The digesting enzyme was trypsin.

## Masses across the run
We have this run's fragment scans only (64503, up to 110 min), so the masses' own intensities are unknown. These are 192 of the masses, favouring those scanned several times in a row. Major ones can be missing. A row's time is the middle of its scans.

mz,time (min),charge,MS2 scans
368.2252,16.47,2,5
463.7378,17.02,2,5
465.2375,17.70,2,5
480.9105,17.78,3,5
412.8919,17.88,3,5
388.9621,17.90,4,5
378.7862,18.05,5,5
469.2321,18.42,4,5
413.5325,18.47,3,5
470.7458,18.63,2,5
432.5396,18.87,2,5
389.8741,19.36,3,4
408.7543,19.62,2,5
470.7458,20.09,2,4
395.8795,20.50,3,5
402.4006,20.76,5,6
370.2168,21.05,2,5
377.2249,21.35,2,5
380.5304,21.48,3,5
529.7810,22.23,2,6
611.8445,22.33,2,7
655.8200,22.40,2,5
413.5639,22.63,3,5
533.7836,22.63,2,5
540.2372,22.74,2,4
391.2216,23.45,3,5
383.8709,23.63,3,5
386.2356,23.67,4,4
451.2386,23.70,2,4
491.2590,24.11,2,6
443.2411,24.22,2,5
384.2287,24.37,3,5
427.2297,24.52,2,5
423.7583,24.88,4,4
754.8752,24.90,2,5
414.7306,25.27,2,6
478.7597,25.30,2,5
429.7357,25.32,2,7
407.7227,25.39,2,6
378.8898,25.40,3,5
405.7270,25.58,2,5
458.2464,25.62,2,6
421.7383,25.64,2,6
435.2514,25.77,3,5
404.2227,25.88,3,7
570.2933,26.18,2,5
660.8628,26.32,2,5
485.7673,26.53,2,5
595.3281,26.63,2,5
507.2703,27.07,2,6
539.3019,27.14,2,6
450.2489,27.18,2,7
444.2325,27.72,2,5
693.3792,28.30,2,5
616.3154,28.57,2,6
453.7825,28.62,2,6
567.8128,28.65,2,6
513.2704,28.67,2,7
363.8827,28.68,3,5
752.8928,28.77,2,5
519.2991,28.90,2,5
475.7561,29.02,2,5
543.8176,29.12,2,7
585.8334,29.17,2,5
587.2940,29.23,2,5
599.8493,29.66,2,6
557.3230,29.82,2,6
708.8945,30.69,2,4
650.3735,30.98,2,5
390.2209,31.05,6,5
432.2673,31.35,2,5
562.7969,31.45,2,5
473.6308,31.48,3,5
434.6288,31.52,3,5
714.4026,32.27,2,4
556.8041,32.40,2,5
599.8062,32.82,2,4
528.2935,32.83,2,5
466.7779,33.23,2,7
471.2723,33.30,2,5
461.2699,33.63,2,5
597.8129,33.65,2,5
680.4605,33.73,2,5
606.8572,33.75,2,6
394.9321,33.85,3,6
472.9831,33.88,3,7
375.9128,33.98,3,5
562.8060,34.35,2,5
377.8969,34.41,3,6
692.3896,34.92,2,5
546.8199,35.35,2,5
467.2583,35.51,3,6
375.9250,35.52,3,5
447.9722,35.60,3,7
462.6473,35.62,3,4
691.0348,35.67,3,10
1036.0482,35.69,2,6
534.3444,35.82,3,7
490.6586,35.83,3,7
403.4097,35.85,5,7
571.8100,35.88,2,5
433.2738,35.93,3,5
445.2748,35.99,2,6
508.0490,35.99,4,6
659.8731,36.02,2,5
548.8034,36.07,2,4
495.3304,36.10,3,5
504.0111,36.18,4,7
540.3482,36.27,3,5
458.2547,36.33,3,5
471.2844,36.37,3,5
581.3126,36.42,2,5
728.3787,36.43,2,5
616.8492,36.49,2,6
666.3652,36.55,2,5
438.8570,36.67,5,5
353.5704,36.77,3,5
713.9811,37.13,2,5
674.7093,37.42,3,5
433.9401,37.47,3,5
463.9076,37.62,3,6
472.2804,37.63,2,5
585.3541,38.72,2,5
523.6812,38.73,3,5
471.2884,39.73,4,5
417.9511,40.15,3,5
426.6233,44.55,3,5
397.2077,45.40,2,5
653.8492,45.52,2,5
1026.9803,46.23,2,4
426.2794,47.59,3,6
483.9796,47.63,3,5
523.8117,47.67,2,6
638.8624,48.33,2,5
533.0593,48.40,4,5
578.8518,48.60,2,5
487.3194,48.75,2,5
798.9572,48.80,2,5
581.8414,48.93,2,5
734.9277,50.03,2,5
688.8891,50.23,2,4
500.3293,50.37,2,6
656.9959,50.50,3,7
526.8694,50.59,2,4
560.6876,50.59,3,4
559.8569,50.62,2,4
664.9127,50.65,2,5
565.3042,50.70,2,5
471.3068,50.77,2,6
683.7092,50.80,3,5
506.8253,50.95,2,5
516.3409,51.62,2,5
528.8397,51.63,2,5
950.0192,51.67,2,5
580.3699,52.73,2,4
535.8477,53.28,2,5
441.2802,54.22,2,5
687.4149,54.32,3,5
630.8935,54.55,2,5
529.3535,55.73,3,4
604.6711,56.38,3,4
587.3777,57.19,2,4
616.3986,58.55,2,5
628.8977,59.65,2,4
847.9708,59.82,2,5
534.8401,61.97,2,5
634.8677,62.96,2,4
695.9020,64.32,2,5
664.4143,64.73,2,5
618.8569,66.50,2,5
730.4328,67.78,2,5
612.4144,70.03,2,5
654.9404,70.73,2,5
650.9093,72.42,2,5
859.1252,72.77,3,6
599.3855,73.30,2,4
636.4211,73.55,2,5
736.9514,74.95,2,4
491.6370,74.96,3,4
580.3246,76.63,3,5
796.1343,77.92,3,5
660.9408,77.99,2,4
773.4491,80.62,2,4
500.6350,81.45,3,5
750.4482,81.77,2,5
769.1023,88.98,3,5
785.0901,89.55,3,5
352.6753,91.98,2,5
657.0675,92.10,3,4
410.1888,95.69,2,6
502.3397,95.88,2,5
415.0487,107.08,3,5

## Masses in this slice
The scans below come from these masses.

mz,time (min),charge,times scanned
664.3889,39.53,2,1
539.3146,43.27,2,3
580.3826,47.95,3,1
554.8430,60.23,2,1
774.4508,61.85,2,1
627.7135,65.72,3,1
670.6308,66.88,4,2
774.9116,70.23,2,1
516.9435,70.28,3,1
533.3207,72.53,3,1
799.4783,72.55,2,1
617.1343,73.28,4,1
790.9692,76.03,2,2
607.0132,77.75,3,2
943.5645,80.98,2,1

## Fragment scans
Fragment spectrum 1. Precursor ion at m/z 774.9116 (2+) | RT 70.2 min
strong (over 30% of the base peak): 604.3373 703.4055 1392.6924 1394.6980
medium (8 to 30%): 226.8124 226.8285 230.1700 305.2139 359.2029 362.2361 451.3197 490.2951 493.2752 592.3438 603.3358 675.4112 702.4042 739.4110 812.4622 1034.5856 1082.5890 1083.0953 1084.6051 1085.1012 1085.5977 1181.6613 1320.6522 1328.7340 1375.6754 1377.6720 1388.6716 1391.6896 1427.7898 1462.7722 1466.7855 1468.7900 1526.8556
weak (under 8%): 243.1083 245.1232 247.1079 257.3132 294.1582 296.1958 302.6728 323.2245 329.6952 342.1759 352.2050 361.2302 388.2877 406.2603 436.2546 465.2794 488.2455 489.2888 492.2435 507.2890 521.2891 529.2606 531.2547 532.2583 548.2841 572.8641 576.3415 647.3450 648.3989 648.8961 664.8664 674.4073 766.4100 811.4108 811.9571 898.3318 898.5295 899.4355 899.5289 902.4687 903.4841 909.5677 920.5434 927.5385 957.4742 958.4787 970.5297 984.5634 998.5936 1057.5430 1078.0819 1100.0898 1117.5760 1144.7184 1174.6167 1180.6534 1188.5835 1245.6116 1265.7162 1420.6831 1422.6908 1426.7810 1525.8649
Assigned peaks: y6 at 647.3450, y8 at 957.4742, b1 at 362.2361, b2 at 493.2752, b3 at 592.3438, b4 at 739.4110, b5 at 902.4687, b7 at 1117.5760, y2-NH3 at 245.1232, a2 at 465.2794, intact tag at 305.2139
Leading candidate: (+304.21)-GMVFYTNLGSR
Confidence: very likely, 90%
Alternatives: none found

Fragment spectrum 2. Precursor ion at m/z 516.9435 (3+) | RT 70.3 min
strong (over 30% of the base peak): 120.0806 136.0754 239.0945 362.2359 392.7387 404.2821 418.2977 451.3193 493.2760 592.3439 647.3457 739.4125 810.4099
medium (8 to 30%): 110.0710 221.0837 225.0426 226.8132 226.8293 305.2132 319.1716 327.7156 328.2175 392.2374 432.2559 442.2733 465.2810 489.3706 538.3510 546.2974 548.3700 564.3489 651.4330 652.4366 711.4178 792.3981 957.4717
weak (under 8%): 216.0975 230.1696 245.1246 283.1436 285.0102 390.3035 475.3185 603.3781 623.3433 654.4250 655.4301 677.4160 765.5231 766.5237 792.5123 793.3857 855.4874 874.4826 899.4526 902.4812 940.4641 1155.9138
Same neutral mass as scan 1, in a different charge state and at about the same time. Shared peaks include that scan's b1, b2, b3, b4, b5, y6 and y8.
Assigned peaks: y3 at 319.1716, y4 at 432.2559, y5 at 546.2974, y6 at 647.3457, y7 at 810.4099, y8 at 957.4717, b1 at 362.2359, b2 at 493.2760, b3 at 592.3439, b4 at 739.4125, b5 at 902.4812, y2-NH3 at 245.1246, y7-H2O at 792.3981, y7-NH3 at 793.3857, a2 at 465.2810, a3 at 564.3489, a4 at 711.4178, a5 at 874.4826, int(TN) at 216.0975, imm(F) at 120.0806, imm(Y) at 136.0754, intact tag at 305.2132
Leading candidate: (+304.21)-GMVFYTNLGSR
Confidence: near certain, 99%
Alternatives: none found

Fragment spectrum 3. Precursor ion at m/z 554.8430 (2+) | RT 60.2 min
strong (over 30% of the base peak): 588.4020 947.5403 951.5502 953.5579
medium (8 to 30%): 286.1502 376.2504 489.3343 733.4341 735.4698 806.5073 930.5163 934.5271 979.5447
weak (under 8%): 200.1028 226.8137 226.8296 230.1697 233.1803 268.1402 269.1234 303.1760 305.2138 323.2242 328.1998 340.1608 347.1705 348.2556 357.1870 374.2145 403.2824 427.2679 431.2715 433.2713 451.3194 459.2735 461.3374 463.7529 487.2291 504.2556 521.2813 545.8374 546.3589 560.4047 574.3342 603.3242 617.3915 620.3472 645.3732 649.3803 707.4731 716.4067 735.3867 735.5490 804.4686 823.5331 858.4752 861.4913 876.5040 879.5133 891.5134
Assigned peaks: y2 at 303.1760, y3 at 374.2145, y4 at 521.2813, y5 at 620.3472, y6 at 733.4341, b1 at 376.2504, b2 at 489.3343, b3 at 588.4020, b4 at 735.4698, b5 at 806.5073, y2-NH3 at 286.1502, y3-NH3 at 357.1870, y4-NH3 at 504.2556, y5-NH3 at 603.3242, y6-NH3 at 716.4067, a1 at 348.2556, a2 at 461.3374, a3 at 560.4047, a4 at 707.4731, parent-H2O²⁺ at 545.8374, int(FAQ) at 347.1705, intact tag at 305.2138
Leading candidate: (+304.21)-ALVFAQR
Confidence: near certain, 99%
Alternatives: none found

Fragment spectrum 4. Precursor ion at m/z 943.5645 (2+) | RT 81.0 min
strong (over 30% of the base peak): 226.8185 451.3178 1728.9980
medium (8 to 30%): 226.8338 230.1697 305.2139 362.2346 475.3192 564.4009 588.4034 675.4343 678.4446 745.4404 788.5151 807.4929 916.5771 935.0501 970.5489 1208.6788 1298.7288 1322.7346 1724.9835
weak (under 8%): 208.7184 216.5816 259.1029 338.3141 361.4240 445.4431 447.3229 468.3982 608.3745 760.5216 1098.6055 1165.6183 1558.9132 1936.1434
Assigned peaks: y1 at 451.3178, y2 at 564.4009, y3 at 678.4446, y4 at 807.4929, y5 at 970.5489, y6 at 1098.6055, y8 at 1298.7288, b1 at 362.2346, b2 at 475.3192, b3 at 588.4034, b4 at 675.4343, b5 at 788.5151, b6 at 916.5771, b8 at 1208.6788, b9 at 1322.7346, a2 at 447.3229, a5 at 760.5216, parent-NH3²⁺ at 935.0501, intact tag at 305.2139
Leading candidate: (+304.21)-GILSLQYENLK(+304.21)
Confidence: near certain, 99%
Alternatives: none found

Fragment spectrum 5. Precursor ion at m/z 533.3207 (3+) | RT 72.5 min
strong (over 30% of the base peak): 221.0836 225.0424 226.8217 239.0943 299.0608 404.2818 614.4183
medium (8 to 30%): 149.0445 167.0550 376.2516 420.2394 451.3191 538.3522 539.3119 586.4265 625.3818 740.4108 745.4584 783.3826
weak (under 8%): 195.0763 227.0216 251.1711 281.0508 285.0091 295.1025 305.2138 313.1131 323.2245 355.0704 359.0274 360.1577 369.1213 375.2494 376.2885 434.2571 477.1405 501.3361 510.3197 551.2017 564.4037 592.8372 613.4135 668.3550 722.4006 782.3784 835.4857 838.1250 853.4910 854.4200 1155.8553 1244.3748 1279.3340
Assigned peaks: y1 at 451.3191, y2 at 538.3522, y3 at 625.3818, y4 at 740.4108, y5 at 853.4910, b1 at 404.2818, b2 at 501.3361, b3 at 614.4183, b4 at 745.4584, y4-H2O at 722.4006, y5-H2O at 835.4857, a1 at 376.2885, a3 at 586.4265, int(MID) at 360.1577, intact tag at 305.2138
Leading candidate: (+304.21)-VPIMIDSSK(+304.21)
Confidence: near certain, 99%
Alternatives: none found

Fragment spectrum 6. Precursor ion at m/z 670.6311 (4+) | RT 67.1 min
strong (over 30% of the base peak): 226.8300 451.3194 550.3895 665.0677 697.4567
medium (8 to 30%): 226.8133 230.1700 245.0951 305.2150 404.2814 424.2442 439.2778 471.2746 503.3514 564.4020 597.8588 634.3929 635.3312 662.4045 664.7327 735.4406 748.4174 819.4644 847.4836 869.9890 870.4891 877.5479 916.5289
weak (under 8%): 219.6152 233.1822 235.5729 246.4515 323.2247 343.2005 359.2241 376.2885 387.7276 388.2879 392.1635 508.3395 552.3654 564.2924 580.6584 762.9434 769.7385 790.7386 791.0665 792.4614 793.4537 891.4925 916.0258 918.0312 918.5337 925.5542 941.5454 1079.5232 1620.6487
Assigned peaks: y1 at 451.3194, y2 at 550.3895, y3 at 697.4567, y5 at 941.5454, y5²⁺ at 471.2746, b1 at 404.2814, b2 at 503.3514, b3 at 634.3929, b4 at 735.4406, b5 at 792.4614, b10²⁺ at 819.4644, b11²⁺ at 869.9890, y5-CH4SO at 877.5479, y5-CH4SO²⁺ at 439.2778, a1 at 376.2885, int(PM(+15.99)) at 245.0951, int(PM(+15.99)F) at 392.1635, intact tag at 305.2150, b11²⁺+i at 870.4891
Leading candidate: (+304.21)-VVMTGPSK(+304.21)DNTPM(+15.99)FVK(+304.21)
Confidence: near certain, 99%
Alternatives: none found
Probably mixed in: (+304.21)-SGDALVVEEENLK(+304.21) [z=3] - b3 at 564.2924, y2 at 564.4020, b4 at 635.3312, b5 at 748.4174, b6 at 847.4836

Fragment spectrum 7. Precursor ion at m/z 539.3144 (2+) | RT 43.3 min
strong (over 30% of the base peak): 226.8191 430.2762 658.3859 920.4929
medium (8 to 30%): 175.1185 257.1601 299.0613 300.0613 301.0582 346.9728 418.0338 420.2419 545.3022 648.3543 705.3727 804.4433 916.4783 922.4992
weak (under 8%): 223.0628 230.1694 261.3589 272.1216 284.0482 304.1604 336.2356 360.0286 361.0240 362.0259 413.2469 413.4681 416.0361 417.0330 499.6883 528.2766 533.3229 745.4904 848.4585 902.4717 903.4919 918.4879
Assigned peaks: y1 at 175.1185, y4 at 430.2762, y5 at 545.3022, y6 at 658.3859, b1 at 420.2419, b2 at 533.3229, b3 at 648.3543, b4 at 705.3727, b5 at 804.4433, y2-NH3 at 257.1601, y4-NH3 at 413.2469, y5-NH3 at 528.2766, int(N(+0.98)GV) at 272.1216
Leading candidate: (+304.21)-DIN(+0.98)GVVR
Confidence: near certain, 99%
Alternatives: none found

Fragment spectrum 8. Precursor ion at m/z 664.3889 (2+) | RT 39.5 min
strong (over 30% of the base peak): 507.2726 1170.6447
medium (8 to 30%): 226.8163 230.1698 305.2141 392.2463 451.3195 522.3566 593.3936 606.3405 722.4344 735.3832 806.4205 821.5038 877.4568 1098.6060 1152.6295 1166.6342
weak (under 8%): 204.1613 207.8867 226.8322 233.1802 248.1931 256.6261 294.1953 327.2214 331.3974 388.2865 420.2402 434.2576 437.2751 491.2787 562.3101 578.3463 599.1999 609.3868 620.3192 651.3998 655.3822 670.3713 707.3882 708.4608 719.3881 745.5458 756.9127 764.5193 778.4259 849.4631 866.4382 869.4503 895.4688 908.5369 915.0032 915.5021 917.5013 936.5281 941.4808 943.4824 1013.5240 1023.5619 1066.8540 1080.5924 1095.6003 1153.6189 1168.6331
Assigned peaks: y1 at 451.3195, y2 at 522.3566, y3 at 593.3936, y4 at 722.4344, y5 at 821.5038, y6 at 936.5281, b1 at 392.2463, b2 at 507.2726, b3 at 606.3405, b4 at 735.3832, b5 at 806.4205, b6 at 877.4568, a3 at 578.3463, a4 at 707.3882, a5 at 778.4259, a6 at 849.4631, parent-H2O²⁺ at 655.3822, intact tag at 305.2141
Leading candidate: (+304.21)-SDVQ(+0.98)AAK(+304.21)
Confidence: near certain, 99%
Alternatives: none found

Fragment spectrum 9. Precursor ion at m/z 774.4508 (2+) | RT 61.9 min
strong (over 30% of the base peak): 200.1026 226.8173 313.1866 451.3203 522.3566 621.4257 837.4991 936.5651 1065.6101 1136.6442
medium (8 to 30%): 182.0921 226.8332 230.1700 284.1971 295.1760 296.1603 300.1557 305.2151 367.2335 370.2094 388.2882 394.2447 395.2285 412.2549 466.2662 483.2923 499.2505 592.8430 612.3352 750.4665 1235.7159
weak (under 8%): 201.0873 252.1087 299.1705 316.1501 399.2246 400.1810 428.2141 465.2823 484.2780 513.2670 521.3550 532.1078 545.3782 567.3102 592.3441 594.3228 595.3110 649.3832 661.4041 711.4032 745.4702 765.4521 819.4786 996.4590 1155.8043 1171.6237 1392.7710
Assigned peaks: y1 at 451.3203, y2 at 522.3566, y3 at 621.4257, y4 at 750.4665, y5 at 837.4991, y6 at 936.5651, y7 at 1065.6101, y8 at 1136.6442, y9 at 1235.7159, b2 at 200.1026, b3 at 313.1866, b4 at 412.2549, b5 at 483.2923, b6 at 612.3352, b7 at 711.4032, b2-H2O at 182.0921, b3-H2O at 295.1760, b3-NH3 at 296.1603, b4-H2O at 394.2447, b4-NH3 at 395.2285, b5-H2O at 465.2823, b5-NH3 at 466.2662, b6-H2O at 594.3228, b6-NH3 at 595.3110, parent-H2O²⁺ at 765.4521, int(AE) at 201.0873, int(AIV) at 284.1971, int(VAE) at 300.1557, int(EVS) at 316.1501, int(VAEV) at 399.2246, intact tag at 305.2151
Leading candidate: QAIVAEVSEVAK(+304.21)
Confidence: near certain, 99%
Alternatives: none found

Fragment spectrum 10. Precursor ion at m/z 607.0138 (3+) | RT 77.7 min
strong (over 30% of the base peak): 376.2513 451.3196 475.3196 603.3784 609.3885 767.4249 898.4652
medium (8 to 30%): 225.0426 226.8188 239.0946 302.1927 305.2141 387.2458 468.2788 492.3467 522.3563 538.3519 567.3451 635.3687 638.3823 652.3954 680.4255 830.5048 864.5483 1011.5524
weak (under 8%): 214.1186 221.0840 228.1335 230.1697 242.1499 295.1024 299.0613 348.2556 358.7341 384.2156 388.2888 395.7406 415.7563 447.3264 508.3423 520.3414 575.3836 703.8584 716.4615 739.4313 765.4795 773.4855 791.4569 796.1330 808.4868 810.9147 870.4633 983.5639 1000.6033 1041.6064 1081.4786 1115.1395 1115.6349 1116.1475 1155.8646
Assigned peaks: y1 at 451.3196, y2 at 522.3563, y3 at 609.3885, y4 at 680.4255, y5 at 808.4868, b1 at 468.2788, b2 at 567.3451, b3 at 638.3823, b4 at 767.4249, b5 at 898.4652, b6 at 1011.5524, y5-NH3 at 791.4569, y5-H2O²⁺ at 395.7406, a4 at 739.4313, int(LQ) at 242.1499, intact tag at 305.2141
Leading candidate: (+304.21)-YVAEMLQASAK(+304.21)
Confidence: near certain, 99%
Alternatives: none found

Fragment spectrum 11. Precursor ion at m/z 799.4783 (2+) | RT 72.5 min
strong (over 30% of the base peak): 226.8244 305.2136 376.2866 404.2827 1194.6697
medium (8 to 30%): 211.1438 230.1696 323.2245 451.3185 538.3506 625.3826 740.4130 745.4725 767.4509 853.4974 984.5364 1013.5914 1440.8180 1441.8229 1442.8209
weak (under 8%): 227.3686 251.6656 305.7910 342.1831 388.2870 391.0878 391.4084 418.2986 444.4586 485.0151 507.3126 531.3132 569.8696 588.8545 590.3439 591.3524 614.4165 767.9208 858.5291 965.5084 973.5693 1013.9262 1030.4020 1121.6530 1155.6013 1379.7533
Same neutral mass as scan 5, at another charge and at about the same time. Shared peaks include scan 5's b1, b3, y1, y2, y3, y4 and y5.
Assigned peaks: y1 at 451.3185, y2 at 538.3506, y3 at 625.3826, y4 at 740.4130, y5 at 853.4974, y6 at 984.5364, y8 at 1194.6697, b1 at 404.2827, b3 at 614.4165, b5 at 858.5291, b6 at 973.5693, a1 at 376.2866, int(PI) at 211.1438, int(PIM) at 342.1831, intact tag at 305.2136
Leading candidate: (+304.21)-VPIMIDSSK(+304.21)
Confidence: near certain, 99%
Alternatives: none found

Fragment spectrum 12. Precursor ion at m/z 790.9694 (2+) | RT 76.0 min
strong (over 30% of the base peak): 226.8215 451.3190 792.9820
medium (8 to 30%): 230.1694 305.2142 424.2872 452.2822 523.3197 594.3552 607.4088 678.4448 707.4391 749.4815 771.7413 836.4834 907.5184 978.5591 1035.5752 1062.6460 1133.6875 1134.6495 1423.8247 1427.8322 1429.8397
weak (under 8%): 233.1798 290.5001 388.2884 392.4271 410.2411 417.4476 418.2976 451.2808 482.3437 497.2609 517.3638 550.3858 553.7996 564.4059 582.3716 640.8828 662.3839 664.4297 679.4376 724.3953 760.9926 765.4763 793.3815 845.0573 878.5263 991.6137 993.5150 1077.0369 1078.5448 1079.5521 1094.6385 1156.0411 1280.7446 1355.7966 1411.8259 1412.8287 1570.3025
Assigned peaks: no ion series assigned
Leading candidate: none found

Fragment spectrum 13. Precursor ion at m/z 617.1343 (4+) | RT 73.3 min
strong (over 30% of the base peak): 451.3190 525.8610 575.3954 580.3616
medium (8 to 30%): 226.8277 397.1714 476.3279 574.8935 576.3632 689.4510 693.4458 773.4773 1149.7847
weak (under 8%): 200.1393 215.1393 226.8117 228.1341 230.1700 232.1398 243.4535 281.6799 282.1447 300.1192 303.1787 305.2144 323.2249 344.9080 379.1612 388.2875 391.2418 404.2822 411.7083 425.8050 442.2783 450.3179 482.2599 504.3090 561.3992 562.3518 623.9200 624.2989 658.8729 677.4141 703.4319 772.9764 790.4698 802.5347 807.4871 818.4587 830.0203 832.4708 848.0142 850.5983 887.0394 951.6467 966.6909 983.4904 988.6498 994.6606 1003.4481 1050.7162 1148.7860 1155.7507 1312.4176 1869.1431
Assigned peaks: y1 at 451.3190, y2 at 580.3616, y3 at 693.4458, y4 at 807.4871, y9²⁺ at 658.8729, b2 at 850.5983, b2²⁺ at 425.8050, b3 at 951.6467, b3²⁺ at 476.3279, b4 at 1050.7162, b4²⁺ at 525.8610, b5 at 1149.7847, b5²⁺ at 575.3954, b6²⁺ at 623.9200, b9²⁺ at 773.4773, b10²⁺ at 830.0203, b11²⁺ at 887.0394, y2-H2O at 562.3518, y2-H2O²⁺ at 281.6799, b12-NH3 at 1869.1431, int(IN-CO) at 200.1393, int(IT) at 215.1393, int(IN) at 228.1341, int(PPS) at 282.1447, int(PSD) at 300.1192, int(PPSD) at 397.1714, int(PPSDIN) at 624.2989, intact tag at 305.2144
Leading candidate: (+304.21)-K(+304.21)ITVVPPSDINLEK(+304.21)
Confidence: near certain, 99%
Alternatives: none found
Probably mixed in: (+304.21)-VTALLTNM(+15.99)DQPLGR [z=3] - y2 at 232.1398, y4 at 442.2783, b3 at 576.3632, b4 at 689.4510, b5 at 802.5347

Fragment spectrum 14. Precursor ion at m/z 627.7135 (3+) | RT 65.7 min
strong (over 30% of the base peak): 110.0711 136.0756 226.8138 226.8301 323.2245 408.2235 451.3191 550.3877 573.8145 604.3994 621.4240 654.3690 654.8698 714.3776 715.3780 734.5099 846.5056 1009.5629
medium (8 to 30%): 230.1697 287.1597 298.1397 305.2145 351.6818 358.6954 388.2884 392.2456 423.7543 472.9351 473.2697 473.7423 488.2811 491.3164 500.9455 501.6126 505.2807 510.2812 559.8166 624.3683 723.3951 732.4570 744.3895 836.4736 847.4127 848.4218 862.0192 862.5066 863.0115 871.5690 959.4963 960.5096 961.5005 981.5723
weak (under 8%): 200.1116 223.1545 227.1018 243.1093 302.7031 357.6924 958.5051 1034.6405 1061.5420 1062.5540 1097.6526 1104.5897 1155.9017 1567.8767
Assigned peaks: y1 at 451.3191, y2 at 550.3877, y3 at 621.4240, y4 at 734.5099, y5 at 871.5690, y6 at 1034.6405, b1 at 392.2456, b2 at 491.3164, b3 at 604.3994, b4 at 732.4570, b5 at 846.5056, b6 at 1009.5629, b7²⁺ at 573.8145, y3-NH3²⁺ at 302.7031, a6 at 981.5723, int(QN) at 243.1093, imm(H) at 110.0711, imm(Y) at 136.0756, intact tag at 305.2145
Leading candidate: (+304.21)-SVLQNYHIAVK(+304.21) as its M+1 isotope
Confidence: near certain, 99%
Alternatives: none found

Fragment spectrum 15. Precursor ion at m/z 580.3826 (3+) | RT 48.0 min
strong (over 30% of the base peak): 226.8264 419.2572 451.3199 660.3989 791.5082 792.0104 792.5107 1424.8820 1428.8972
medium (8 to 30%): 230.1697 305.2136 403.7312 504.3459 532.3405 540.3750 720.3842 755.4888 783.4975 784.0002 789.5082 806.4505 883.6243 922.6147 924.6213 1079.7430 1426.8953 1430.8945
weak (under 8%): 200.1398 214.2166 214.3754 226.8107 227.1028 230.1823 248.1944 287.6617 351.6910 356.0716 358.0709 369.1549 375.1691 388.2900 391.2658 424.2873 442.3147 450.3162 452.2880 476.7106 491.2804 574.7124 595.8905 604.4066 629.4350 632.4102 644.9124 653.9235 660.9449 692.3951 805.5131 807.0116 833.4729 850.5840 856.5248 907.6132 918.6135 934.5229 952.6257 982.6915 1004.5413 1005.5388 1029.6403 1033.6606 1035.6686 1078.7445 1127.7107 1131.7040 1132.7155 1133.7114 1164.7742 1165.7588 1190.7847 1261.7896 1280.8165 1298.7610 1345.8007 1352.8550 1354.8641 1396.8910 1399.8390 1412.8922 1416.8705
Assigned peaks: y1 at 451.3199, y2 at 883.6243, y2²⁺ at 442.3147, y3 at 982.6915, y4 at 1079.7430, y4²⁺ at 540.3750, y5²⁺ at 604.4066, y6²⁺ at 660.9449, b1 at 419.2572, b2 at 532.3405, b3 at 660.3989, b5 at 856.5248, b6²⁺ at 644.9124, y5-NH3 at 1190.7847, y5-NH3²⁺ at 595.8905, a1 at 391.2658, a2 at 504.3459, a3 at 632.4102, parent-NH3³⁺ at 574.7124, int(PVK(+304.21)) at 629.4350, intact tag at 305.2136
Leading candidate: (+304.21)-NIQPVK(+304.21)K(+304.21)
Confidence: near certain, 99%
Alternatives: none found

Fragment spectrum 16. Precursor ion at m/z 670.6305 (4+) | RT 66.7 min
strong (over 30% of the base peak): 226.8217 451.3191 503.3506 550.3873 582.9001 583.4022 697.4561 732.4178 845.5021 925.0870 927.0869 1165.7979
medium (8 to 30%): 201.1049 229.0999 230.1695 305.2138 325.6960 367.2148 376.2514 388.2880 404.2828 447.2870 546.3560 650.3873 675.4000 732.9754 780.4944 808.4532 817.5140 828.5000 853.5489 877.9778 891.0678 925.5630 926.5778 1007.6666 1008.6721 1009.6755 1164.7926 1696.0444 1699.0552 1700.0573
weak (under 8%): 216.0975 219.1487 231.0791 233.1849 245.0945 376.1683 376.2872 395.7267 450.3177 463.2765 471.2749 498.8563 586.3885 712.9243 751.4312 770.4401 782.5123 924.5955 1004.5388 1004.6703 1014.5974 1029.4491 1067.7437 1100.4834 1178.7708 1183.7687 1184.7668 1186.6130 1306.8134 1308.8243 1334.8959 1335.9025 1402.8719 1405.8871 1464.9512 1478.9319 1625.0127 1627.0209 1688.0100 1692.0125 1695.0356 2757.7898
Same precursor as scan 6 and at about the same time. A modification may sit on another residue here, which would move the fragments between the two sites. Shared peaks include that scan's b1, b2, y1, y2 and y3.
Assigned peaks: y1 at 451.3191, y2 at 550.3873, y3 at 697.4561, y4 at 828.5000, y5²⁺ at 463.2765, b1 at 404.2828, b2 at 503.3506, b3 at 650.3873, b4 at 751.4312, b5 at 808.4532, b8²⁺ at 712.9243, b9²⁺ at 770.4401, b11²⁺ at 877.9778, b3-CH4SO at 586.3885, a1 at 376.2872, int(PMF) at 376.1683, intact tag at 305.2138
Leading candidate: (+304.21)-VVM(+15.99)TGPSK(+304.21)DNTPMFVK(+304.21)
Confidence: near certain, 99%
Alternatives: none found
Probably mixed in: (+304.21)-AAVEGIPALK(+304.21)K(+304.21) [z=3] - b2 at 447.2870, b3 at 546.3560, b4 at 675.4000, b5 at 732.4178, b6 at 845.5021, y4 at 1067.7437, y5 at 1164.7926, y7 at 1334.8959

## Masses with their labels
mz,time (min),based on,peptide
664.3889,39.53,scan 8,(+304.21)-SDVQ(+0.98)AAK(+304.21)
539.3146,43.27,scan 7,(+304.21)-DIN(+0.98)GVVR
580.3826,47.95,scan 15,(+304.21)-NIQPVK(+304.21)K(+304.21)
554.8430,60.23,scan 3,(+304.21)-ALVFAQR
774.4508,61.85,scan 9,QAIVAEVSEVAK(+304.21)
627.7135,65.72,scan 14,(+304.21)-SVLQNYHIAVK(+304.21) as its M+1 isotope
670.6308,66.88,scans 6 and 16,(+304.21)-VVM(+15.99)TGPSK(+304.21)DNTPMFVK(+304.21)
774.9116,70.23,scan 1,(+304.21)-GMVFYTNLGSR
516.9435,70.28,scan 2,(+304.21)-GMVFYTNLGSR
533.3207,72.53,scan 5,(+304.21)-VPIMIDSSK(+304.21)
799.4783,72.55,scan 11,(+304.21)-VPIMIDSSK(+304.21)
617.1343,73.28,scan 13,(+304.21)-K(+304.21)ITVVPPSDINLEK(+304.21)
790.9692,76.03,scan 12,unlabelled
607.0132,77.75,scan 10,(+304.21)-YVAEMLQASAK(+304.21)
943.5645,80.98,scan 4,(+304.21)-GILSLQYENLK(+304.21)